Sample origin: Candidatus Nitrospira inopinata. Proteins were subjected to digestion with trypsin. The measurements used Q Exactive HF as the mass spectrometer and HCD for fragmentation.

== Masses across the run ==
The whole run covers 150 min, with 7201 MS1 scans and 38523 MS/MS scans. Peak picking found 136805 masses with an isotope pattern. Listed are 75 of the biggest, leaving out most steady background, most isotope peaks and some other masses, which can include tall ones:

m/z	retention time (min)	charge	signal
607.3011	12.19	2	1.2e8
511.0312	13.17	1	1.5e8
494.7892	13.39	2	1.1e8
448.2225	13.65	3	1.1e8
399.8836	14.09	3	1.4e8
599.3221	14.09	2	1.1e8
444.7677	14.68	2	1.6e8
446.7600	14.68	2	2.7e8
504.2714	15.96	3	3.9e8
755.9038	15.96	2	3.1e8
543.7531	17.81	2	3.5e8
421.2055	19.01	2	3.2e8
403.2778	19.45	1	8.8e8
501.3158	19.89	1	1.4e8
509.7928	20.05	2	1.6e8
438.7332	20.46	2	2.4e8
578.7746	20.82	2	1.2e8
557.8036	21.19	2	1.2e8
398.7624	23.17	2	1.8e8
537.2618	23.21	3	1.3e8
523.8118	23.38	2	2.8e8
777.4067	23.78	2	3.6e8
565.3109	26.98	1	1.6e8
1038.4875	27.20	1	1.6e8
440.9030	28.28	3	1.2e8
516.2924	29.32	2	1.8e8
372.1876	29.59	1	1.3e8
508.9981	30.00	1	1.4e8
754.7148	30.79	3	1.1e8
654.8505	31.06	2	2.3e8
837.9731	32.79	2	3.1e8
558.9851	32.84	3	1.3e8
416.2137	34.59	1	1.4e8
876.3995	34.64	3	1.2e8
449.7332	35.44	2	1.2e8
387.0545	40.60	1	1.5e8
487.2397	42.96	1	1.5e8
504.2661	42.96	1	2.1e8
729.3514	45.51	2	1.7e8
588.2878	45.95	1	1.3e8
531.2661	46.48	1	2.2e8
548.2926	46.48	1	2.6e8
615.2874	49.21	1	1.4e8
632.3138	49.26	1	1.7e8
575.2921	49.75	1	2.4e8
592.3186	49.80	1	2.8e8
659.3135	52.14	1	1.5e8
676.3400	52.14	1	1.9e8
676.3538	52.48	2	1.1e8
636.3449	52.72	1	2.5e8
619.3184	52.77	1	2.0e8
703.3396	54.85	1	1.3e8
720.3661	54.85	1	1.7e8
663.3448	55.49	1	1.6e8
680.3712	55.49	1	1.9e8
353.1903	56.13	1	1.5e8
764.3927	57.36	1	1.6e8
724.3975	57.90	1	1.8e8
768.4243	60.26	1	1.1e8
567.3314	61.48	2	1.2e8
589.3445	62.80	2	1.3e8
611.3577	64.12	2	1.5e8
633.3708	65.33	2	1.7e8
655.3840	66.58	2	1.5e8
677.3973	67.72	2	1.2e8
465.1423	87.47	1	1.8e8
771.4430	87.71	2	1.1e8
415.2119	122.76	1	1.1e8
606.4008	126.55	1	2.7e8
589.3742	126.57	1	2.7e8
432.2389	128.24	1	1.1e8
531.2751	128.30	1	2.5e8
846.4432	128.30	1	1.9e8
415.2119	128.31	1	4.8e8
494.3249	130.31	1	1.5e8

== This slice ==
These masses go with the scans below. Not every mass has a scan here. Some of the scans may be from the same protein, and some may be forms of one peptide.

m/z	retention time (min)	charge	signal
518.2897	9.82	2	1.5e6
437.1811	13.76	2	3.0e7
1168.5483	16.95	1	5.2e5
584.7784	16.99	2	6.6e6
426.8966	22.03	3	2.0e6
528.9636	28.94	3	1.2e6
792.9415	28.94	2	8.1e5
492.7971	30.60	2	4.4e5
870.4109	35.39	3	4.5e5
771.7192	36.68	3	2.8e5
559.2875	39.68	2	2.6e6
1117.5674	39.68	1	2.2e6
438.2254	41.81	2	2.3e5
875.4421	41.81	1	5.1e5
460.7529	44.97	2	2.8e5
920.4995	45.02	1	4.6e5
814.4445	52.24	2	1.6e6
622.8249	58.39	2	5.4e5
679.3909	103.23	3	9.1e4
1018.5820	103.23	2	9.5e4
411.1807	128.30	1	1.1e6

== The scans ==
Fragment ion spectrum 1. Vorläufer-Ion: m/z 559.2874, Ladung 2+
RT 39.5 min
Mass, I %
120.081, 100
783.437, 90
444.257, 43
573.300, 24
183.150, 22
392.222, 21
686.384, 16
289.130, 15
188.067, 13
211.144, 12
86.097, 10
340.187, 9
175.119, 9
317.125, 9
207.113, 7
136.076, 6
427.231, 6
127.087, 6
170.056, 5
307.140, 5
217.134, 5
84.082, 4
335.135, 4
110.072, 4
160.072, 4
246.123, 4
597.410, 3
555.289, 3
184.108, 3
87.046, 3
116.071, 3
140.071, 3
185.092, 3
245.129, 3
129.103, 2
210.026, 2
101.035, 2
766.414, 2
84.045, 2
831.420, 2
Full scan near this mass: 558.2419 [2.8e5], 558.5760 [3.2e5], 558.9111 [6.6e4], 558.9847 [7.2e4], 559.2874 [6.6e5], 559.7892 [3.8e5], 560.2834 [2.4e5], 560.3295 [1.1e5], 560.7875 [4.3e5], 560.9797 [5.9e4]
Ions assigned:
175.119	y1
444.257	y4
573.300	y5
686.384	y6
783.437	y7
392.222	y7(2+)
101.035	b1
188.067	b2
335.135	b3
427.231	y4-17
555.289	y5-18
766.414	y7-17
170.056	b2-18
317.125	b3-18
160.072	a2
307.140	a3
183.150	internal PI-28
211.144	internal PI
217.134	internal FP-28
245.129	internal FP
340.187	internal PIE
84.045	imm. E-18
86.097	imm. L/I
120.081	imm. F
Top candidate: (carb)-GSFPIEPATR
Probability: 0.85
Runners-up: anything else [0.15]
Protein: Aminotransferase (dapL, A0A0S4KSR8, Candidatus Nitrospira)

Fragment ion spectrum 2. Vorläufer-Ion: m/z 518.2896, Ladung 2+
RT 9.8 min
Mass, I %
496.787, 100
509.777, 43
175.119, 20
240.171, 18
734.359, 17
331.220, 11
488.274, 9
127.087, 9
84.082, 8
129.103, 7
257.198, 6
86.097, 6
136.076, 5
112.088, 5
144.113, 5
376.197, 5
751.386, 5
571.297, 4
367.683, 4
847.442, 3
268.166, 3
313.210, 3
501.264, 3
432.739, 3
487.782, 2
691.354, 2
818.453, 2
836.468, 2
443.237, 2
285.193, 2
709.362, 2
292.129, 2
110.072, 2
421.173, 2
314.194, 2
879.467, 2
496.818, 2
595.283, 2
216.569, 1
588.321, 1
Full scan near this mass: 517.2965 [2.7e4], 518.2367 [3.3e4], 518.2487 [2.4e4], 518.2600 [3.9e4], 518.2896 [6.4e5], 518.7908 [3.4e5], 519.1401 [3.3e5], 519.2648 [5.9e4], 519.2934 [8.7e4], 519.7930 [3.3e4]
Ions assigned:
175.119	y1
331.220	y2
588.321	y4
751.386	y5
376.197	y5(2+)
432.739	y6(2+)
285.193	b2
313.210	y2-18
314.194	y2-17
443.237	y3-17
571.297	y4-17
734.359	y5-17
367.683	y5-17(2+)
847.442	y6-17
268.166	b2-17
144.113	a1
257.198	a2
509.777	precursor-17(2+)
292.129	internal YQ
421.173	internal YQE
86.097	imm. L/I
112.088	imm. R-17
136.076	imm. Y
Top candidate: K(carb)IYQERR
Probability: 0.60
Runners-up: (carb)-KIYQERR [0.30]
Protein: Aminotransferase (dapL, A0A0S4KSR8, Candidatus Nitrospira)

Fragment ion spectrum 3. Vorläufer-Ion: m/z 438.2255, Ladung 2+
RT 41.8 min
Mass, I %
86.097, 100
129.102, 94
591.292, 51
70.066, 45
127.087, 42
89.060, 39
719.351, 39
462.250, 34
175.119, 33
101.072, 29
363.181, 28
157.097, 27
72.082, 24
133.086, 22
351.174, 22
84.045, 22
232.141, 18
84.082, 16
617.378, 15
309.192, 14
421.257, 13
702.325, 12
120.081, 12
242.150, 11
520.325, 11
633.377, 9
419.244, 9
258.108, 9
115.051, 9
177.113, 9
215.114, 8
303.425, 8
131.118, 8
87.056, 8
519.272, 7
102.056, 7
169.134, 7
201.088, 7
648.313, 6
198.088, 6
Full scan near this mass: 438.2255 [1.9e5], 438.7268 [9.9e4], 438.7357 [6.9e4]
Ions assigned:
175.119	y1
232.141	y2
363.181	y3
462.250	y4
591.292	y5
719.351	y6
157.097	b1
215.114	y2-17
702.325	y6-17
351.174	y6-18(2+)
129.102	a1
258.108	internal QE
72.082	imm. V
84.045	imm. E-18
86.097	imm. L/I
101.072	imm. Q
102.056	imm. E
Top candidate: (carb)-IQEVMGR
Probability: 0.90
Protein: Uncharacterized protein (NITINOP_1606, A0A0S4KRE2, Candidatus Nitrospira)

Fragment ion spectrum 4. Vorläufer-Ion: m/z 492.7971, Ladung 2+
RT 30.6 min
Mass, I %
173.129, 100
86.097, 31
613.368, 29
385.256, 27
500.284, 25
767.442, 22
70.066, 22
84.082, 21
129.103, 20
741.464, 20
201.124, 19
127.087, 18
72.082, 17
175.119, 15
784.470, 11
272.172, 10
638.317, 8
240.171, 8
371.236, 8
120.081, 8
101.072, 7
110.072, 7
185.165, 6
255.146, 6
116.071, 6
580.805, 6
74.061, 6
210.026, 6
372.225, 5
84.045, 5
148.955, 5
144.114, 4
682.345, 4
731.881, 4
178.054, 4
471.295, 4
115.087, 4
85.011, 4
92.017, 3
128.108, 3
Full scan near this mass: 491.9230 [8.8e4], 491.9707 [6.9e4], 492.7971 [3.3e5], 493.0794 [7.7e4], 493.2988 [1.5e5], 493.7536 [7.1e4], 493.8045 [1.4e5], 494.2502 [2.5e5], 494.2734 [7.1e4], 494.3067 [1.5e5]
Ions assigned:
175.119	y1
272.172	y2
385.256	y3
500.284	y4
613.368	y5
784.470	y6
201.124	b2
372.225	b3
255.146	y2-17
767.442	y6-17
74.061	a1
173.129	a2
70.066	imm. P
72.082	imm. V
86.097	imm. L/I
Top candidate: TVK(carb)LDLPR
Probability: 0.75
Runners-up: (carb)-TVKLDLPR [0.15]
Protein: Holliday junction branch migration complex subunit RuvB (ruvB, A0A0S4KP81, Candidatus Nitrospira)

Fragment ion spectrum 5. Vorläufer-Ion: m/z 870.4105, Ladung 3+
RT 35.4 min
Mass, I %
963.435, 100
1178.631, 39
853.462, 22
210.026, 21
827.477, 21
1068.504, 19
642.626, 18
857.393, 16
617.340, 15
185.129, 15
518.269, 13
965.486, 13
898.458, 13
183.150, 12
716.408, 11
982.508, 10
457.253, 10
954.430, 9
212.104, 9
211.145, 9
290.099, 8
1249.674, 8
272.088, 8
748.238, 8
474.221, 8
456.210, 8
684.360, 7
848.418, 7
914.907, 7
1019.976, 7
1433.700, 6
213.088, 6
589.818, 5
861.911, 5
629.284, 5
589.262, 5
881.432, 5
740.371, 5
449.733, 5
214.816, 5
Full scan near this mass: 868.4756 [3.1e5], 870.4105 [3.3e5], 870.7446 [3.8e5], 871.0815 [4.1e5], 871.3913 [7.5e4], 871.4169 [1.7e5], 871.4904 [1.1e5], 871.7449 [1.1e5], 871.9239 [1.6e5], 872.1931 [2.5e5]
Ions assigned:
518.269	y5
617.340	y6
716.408	y7
853.462	y8
982.508	y9
1178.631	y11
589.818	y11(2+)
1249.674	y12
857.393	y16(2+)
914.907	y17(2+)
963.435	y18(2+)
1019.976	y19(2+)
1068.504	y20(2+)
185.129	b2
474.221	b5
684.360	b7
965.486	y9-17
954.430	y18-18(2+)
456.210	b5-18
183.150	internal PL-28
211.145	internal PL
213.088	internal DP
272.088	internal SSD-18
290.099	internal SSD
Top candidate: LASSDPLPDGSC(cam)C(cam)APVEHVVSNAAR
Probability: 0.99
Protein: IPT/TIG domain-containing protein (NITINOP_2535, A0A0S4KSS2, Candidatus Nitrospira)

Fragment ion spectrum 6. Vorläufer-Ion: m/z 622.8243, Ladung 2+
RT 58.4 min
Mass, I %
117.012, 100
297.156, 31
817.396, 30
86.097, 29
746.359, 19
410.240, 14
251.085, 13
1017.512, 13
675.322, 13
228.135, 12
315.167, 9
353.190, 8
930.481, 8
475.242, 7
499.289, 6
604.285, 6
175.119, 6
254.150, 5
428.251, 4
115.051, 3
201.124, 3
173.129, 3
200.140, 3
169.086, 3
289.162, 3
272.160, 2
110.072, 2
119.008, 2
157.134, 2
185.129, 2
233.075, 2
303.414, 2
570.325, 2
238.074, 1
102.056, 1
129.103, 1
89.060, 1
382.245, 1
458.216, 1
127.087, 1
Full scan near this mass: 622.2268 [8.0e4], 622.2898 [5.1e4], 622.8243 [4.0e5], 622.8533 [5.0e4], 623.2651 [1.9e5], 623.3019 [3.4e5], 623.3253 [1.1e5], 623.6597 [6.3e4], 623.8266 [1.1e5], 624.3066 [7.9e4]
Ions assigned:
175.119	y1
289.162	y2
475.242	y3
604.285	y4
675.322	y5
746.359	y6
817.396	y7
930.481	y8
1017.512	y9
115.051	b1
228.135	b2
315.167	b3
428.251	b4
499.289	b5
570.325	b6
458.216	y3-17
297.156	b3-18
410.240	b4-18
200.140	a2
157.134	internal LA-28
173.129	internal IS-28
185.129	internal LA
201.124	internal IS
254.150	internal SLA-18
272.160	internal SLA
86.097	imm. L/I
102.056	imm. E
Top candidate: (carb)-AISLAAAEWNR
Probability: 0.85
Runners-up: anything else [0.15]
Protein: Uncharacterized protein (NITINOP_1606, A0A0S4KRE2, Candidatus Nitrospira)

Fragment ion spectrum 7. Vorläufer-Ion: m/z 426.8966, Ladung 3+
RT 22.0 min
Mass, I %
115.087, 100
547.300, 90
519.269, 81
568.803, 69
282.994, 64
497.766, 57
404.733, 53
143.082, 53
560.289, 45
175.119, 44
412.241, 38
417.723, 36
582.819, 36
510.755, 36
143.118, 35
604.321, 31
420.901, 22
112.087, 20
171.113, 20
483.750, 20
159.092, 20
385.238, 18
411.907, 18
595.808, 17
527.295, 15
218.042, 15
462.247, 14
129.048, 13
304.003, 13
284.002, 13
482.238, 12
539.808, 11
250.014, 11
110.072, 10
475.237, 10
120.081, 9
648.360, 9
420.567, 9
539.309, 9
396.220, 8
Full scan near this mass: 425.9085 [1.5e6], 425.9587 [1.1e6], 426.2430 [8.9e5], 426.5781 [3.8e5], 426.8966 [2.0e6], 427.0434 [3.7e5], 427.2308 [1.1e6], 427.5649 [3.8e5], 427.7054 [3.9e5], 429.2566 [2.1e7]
Ions assigned:
175.119	y1
404.733	y5(2+)
462.247	y6(2+)
497.766	y7(2+)
547.300	y8(2+)
582.819	y9(2+)
396.220	y5-17(2+)
112.087	imm. R-17
159.092	imm. W
Top candidate: (carb)-AAVADWYKRR
Probability: 0.30
Runners-up: AAVADWYK(carb)RR [0.20]; anything else [0.50]
Protein: Aminotransferase (dapL, A0A0S4KSR8, Candidatus Nitrospira), if the peptide is right

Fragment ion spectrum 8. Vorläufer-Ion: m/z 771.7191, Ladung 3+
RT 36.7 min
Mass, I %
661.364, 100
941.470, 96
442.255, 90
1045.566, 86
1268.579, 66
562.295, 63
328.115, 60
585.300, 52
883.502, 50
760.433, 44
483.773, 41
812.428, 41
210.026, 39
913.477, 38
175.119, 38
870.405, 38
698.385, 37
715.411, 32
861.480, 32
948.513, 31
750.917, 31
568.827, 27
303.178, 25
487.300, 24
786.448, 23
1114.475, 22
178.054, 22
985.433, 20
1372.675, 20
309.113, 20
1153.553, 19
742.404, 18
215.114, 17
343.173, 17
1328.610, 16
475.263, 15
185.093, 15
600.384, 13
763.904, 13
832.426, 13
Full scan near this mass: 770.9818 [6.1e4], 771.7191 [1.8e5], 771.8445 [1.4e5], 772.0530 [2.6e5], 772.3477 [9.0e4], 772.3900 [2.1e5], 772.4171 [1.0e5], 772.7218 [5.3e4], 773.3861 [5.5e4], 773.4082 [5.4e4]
Ions assigned:
175.119	y1
475.263	y4
562.295	y5
661.364	y6
760.433	y7
861.480	y8
948.513	y9
1045.566	y10
1372.675	y13
343.173	b3
585.300	b5
698.385	b6
812.428	b7
941.470	b8
1153.553	b10
1268.579	b11
913.477	a8
185.093	internal PS
328.115	internal PDD
Top candidate: RADLEINEPDDPSTVVSNVSR
Probability: 0.99
Protein: IPT/TIG domain-containing protein (NITINOP_2535, A0A0S4KSS2, Candidatus Nitrospira)

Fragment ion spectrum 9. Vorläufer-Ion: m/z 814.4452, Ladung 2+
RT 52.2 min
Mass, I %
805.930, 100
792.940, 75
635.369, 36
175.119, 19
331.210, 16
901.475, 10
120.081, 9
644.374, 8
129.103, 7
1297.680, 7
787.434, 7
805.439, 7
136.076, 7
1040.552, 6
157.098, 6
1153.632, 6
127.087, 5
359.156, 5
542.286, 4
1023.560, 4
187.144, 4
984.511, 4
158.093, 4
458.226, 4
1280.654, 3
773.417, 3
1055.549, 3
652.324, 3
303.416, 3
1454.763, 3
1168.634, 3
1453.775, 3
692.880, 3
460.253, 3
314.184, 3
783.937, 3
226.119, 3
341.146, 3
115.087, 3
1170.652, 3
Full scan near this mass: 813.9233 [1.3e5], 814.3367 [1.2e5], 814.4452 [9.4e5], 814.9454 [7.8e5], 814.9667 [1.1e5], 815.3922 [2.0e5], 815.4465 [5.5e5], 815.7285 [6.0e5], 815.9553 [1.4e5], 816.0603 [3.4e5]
Ions assigned:
175.119	y1
331.210	y3
460.253	y4
644.374	y6
773.417	y7
901.475	y8
1170.652	y10
635.369	y11(2+)
692.880	y12(2+)
157.098	b1
359.156	b3
458.226	b4
984.511	b8
1055.549	b9
1168.634	b10
1297.680	b11
1453.775	b13
158.093	y1-17
314.184	y3-17
1040.552	y9-17
1153.632	y10-17
1454.763	y13-17
226.119	b2-18
341.146	b3-18
1280.654	b11-17
129.103	a1
805.439	precursor-18(2+)
805.930	precursor-17(2+)
Top candidate: (carb)-LSDVIRQEAIEGVR
Probability: 0.85
Runners-up: anything else [0.15]
Protein: Uncharacterized protein (NITINOP_2098, A0A0S4KVA9, Candidatus Nitrospira)

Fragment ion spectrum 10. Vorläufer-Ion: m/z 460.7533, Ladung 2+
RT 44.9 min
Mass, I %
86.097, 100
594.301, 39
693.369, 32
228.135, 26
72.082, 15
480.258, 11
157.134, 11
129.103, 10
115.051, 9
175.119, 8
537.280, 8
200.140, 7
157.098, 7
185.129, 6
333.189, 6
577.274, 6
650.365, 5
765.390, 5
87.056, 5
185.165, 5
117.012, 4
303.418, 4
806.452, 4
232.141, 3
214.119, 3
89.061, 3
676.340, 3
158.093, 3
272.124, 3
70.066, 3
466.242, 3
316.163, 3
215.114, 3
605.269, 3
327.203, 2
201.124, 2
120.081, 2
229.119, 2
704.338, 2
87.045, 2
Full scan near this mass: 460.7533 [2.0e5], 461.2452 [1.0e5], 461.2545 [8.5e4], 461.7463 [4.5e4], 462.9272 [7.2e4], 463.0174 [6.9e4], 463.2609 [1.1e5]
Ions assigned:
175.119	y1
232.141	y2
333.189	y3
480.258	y4
594.301	y5
693.369	y6
806.452	y7
115.051	b1
228.135	b2
327.203	b3
158.093	y1-17
215.114	y2-17
316.163	y3-17
577.274	y5-17
676.340	y6-17
87.056	a1
200.140	a2
214.119	internal VN
72.082	imm. V
86.097	imm. L/I
120.081	imm. F
Top candidate: (carb)-AIVNFTGR
Probability: 0.90
Protein: Uncharacterized protein (NITINOP_1606, A0A0S4KRE2, Candidatus Nitrospira)

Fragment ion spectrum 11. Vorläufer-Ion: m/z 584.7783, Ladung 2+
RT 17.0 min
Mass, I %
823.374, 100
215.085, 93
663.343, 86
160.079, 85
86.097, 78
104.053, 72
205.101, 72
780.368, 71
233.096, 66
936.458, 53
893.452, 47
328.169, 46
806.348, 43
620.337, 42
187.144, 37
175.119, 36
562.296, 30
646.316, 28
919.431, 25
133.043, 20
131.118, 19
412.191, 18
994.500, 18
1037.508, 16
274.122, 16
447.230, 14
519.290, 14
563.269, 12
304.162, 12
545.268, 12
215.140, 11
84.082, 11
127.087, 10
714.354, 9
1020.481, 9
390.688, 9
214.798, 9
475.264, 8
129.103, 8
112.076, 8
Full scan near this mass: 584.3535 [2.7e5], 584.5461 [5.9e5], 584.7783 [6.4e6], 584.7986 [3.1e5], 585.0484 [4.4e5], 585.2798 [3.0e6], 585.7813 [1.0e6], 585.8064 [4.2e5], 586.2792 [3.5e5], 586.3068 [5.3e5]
Ions assigned:
175.119	y1
304.162	y2
475.264	y3
562.296	y4
663.343	y5
823.374	y6
412.191	y6(2+)
936.458	y7
1037.508	y8
233.096	b2
545.268	y4-17
646.316	y5-17
806.348	y6-17
919.431	y7-17
1020.481	y8-17
215.085	b2-18
328.169	b3-18
205.101	a2
187.144	internal TL-28
215.140	internal TL
274.122	internal LC(cam)
86.097	imm. L/I
104.053	imm. M
133.043	imm. C(cam)
Top candidate: MTLC(cam)TSK(carb)ER
Probability: 0.90
Protein: Aminotransferase (dapL, A0A0S4KSR8, Candidatus Nitrospira)

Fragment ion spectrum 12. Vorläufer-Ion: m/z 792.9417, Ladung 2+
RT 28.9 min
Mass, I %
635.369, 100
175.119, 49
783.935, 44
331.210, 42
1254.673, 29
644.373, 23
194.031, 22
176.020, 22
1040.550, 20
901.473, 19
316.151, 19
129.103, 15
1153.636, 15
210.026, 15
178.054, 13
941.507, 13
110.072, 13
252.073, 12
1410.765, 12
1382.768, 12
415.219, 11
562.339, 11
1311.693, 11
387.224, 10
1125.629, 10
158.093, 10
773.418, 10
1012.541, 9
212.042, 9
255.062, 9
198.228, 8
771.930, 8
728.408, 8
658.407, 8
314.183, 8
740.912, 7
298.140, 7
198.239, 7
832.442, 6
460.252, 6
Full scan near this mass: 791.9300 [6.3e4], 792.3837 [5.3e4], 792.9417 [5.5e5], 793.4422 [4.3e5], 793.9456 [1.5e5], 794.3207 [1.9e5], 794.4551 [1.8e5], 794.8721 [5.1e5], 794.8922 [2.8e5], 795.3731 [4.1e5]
Against scan 9, this peptide measures about 43.01 Da lighter. The peaks in common include that scan's y1, y3, y4, y6, y7, y8 and y11(2+). Shifted by that mass: scan 9's b3 to 316.151, b4 to 415.219, b8 to 941.507, b9 to 1012.541, b10 to 1125.629.
Ions assigned:
175.119	y1
331.210	y3
460.252	y4
644.373	y6
773.418	y7
901.473	y8
635.369	y11(2+)
316.151	b3
415.219	b4
941.507	b8
1012.541	b9
1125.629	b10
1254.673	b11
1311.693	b12
1410.765	b13
158.093	y1-17
314.183	y3-17
1040.550	y9-17
1153.636	y10-17
298.140	b3-18
387.224	a4
1382.768	a13
783.935	precursor-18(2+)
Top candidate: LSDVIRQEAIEGVR
Probability: 0.99
Protein: Uncharacterized protein (NITINOP_2098, A0A0S4KVA9, Candidatus Nitrospira)

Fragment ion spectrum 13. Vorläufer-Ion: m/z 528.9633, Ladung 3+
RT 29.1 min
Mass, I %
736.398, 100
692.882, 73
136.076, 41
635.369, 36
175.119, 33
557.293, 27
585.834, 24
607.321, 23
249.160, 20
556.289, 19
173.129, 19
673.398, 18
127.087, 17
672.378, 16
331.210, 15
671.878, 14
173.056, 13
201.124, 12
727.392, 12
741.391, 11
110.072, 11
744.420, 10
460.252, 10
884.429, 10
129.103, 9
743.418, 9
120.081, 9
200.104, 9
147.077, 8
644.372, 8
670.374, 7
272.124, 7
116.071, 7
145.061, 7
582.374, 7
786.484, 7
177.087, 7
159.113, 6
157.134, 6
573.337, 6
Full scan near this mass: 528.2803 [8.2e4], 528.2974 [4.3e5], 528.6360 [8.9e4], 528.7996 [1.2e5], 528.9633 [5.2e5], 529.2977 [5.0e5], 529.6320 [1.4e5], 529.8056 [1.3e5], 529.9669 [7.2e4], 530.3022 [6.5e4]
Same neutral mass as scan 12, at another charge and at about the same time. Recurring here: scan 12's y1, y3, y4, y6 and y11(2+).
Ions assigned:
175.119	y1
331.210	y3
460.252	y4
573.337	y5
644.372	y6
585.834	y10(2+)
635.369	y11(2+)
692.882	y12(2+)
736.398	y13(2+)
201.124	b2
727.392	y13-18(2+)
173.129	a2
Top candidate: LSDVIRQEAIEGVR
Probability: 0.99
Protein: Uncharacterized protein (NITINOP_2098, A0A0S4KVA9, Candidatus Nitrospira)

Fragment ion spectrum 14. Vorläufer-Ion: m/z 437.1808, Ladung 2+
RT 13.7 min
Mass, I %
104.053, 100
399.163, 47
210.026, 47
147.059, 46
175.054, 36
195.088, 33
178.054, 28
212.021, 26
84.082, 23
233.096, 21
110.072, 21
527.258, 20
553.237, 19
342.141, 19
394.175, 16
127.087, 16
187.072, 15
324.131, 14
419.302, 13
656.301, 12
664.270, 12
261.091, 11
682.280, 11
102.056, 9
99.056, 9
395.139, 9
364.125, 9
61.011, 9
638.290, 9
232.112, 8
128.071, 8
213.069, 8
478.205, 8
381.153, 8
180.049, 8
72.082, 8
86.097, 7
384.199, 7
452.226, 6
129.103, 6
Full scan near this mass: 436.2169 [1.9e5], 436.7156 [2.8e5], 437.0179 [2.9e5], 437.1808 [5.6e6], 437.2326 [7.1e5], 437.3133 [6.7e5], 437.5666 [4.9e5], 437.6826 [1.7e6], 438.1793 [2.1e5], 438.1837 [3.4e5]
Ions assigned: nothing assigned
Top candidate: unknown

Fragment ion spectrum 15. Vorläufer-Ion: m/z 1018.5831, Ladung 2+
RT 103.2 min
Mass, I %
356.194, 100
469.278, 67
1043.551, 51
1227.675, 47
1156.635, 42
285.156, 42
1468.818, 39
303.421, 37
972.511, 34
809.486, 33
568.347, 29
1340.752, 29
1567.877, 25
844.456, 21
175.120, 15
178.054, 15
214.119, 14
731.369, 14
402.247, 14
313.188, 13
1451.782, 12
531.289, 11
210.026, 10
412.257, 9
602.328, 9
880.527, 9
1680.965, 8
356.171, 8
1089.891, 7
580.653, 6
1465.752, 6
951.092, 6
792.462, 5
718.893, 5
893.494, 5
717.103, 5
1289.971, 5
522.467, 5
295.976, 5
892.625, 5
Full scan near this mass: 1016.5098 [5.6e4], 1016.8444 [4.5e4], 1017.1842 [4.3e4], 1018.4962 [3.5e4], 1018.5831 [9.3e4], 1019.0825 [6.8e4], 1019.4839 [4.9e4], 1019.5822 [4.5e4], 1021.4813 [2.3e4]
Ions assigned:
175.120	y1
402.247	y3
531.289	y4
602.328	y5
731.369	y6
844.456	y7
972.511	y8
1043.551	y9
1156.635	y10
1227.675	y11
1340.752	y12
1468.818	y13
1567.877	y14
1680.965	y15
214.119	b2
285.156	b3
356.194	b4
469.278	b5
568.347	b6
809.486	b8
880.527	b9
1451.782	y13-17
792.462	b8-17
313.188	internal QLA
412.257	internal ALVQ
Top candidate: (carb)-LGAALVQLALAQLEAEQVR
Probability: 0.85
Runners-up: anything else [0.15]
Protein: Uncharacterized protein (NITINOP_1606, A0A0S4KRE2, Candidatus Nitrospira)

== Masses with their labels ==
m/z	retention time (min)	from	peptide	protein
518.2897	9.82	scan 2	K(carb)IYQERR (site uncertain)	dapL
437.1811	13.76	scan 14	unassigned	-
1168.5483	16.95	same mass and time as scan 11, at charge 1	MTLC(cam)TSK(carb)ER	dapL
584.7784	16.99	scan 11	MTLC(cam)TSK(carb)ER	dapL
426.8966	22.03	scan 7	(carb)-AAVADWYKRR (only a guess)	dapL, if the peptide is right
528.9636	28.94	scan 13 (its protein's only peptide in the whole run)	LSDVIRQEAIEGVR	Uncharacterized protein (A0A0S4KVA9) (rests on one peptide)
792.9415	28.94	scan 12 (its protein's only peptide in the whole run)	LSDVIRQEAIEGVR	Uncharacterized protein (A0A0S4KVA9) (rests on one peptide)
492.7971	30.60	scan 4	TVK(carb)LDLPR (site uncertain)	ruvB
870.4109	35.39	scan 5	LASSDPLPDGSC(cam)C(cam)APVEHVVSNAAR	IPT/TIG domain-containing protein (A0A0S4KSS2)
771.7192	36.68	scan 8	RADLEINEPDDPSTVVSNVSR	IPT/TIG domain-containing protein (A0A0S4KSS2)
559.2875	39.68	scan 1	(carb)-GSFPIEPATR	dapL
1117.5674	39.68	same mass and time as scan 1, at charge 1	(carb)-GSFPIEPATR	dapL
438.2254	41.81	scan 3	(carb)-IQEVMGR	Uncharacterized protein (A0A0S4KRE2)
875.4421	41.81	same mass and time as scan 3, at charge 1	(carb)-IQEVMGR	Uncharacterized protein (A0A0S4KRE2)
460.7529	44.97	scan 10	(carb)-AIVNFTGR	Uncharacterized protein (A0A0S4KRE2)
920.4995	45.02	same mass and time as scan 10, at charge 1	(carb)-AIVNFTGR	Uncharacterized protein (A0A0S4KRE2)
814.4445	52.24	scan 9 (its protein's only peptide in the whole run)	(carb)-LSDVIRQEAIEGVR	Uncharacterized protein (A0A0S4KVA9) (rests on one peptide)
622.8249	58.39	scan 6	(carb)-AISLAAAEWNR	Uncharacterized protein (A0A0S4KRE2)
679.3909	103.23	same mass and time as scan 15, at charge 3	(carb)-LGAALVQLALAQLEAEQVR	Uncharacterized protein (A0A0S4KRE2)
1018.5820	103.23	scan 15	(carb)-LGAALVQLALAQLEAEQVR	Uncharacterized protein (A0A0S4KRE2)
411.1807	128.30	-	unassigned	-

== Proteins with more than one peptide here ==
- Scans 1, 2 and 11: 3 peptides of Aminotransferase (dapL, A0A0S4KSR8, Candidatus Nitrospira). These scans cover residues 2-11, 300-306 and 370-378 of its 391 residues. Scan 7 may belong here too.
- Scans 3, 6, 10 and 15: 4 peptides of Uncharacterized protein (NITINOP_1606, A0A0S4KRE2, Candidatus Nitrospira). These scans cover residues 78-88, 122-136 and 201-219 of its 317 residues.
- Scans 5 and 8: 2 peptides of IPT/TIG domain-containing protein (NITINOP_2535, A0A0S4KSS2, Candidatus Nitrospira). These scans cover residues 183-207 and 448-468 of its 568 residues.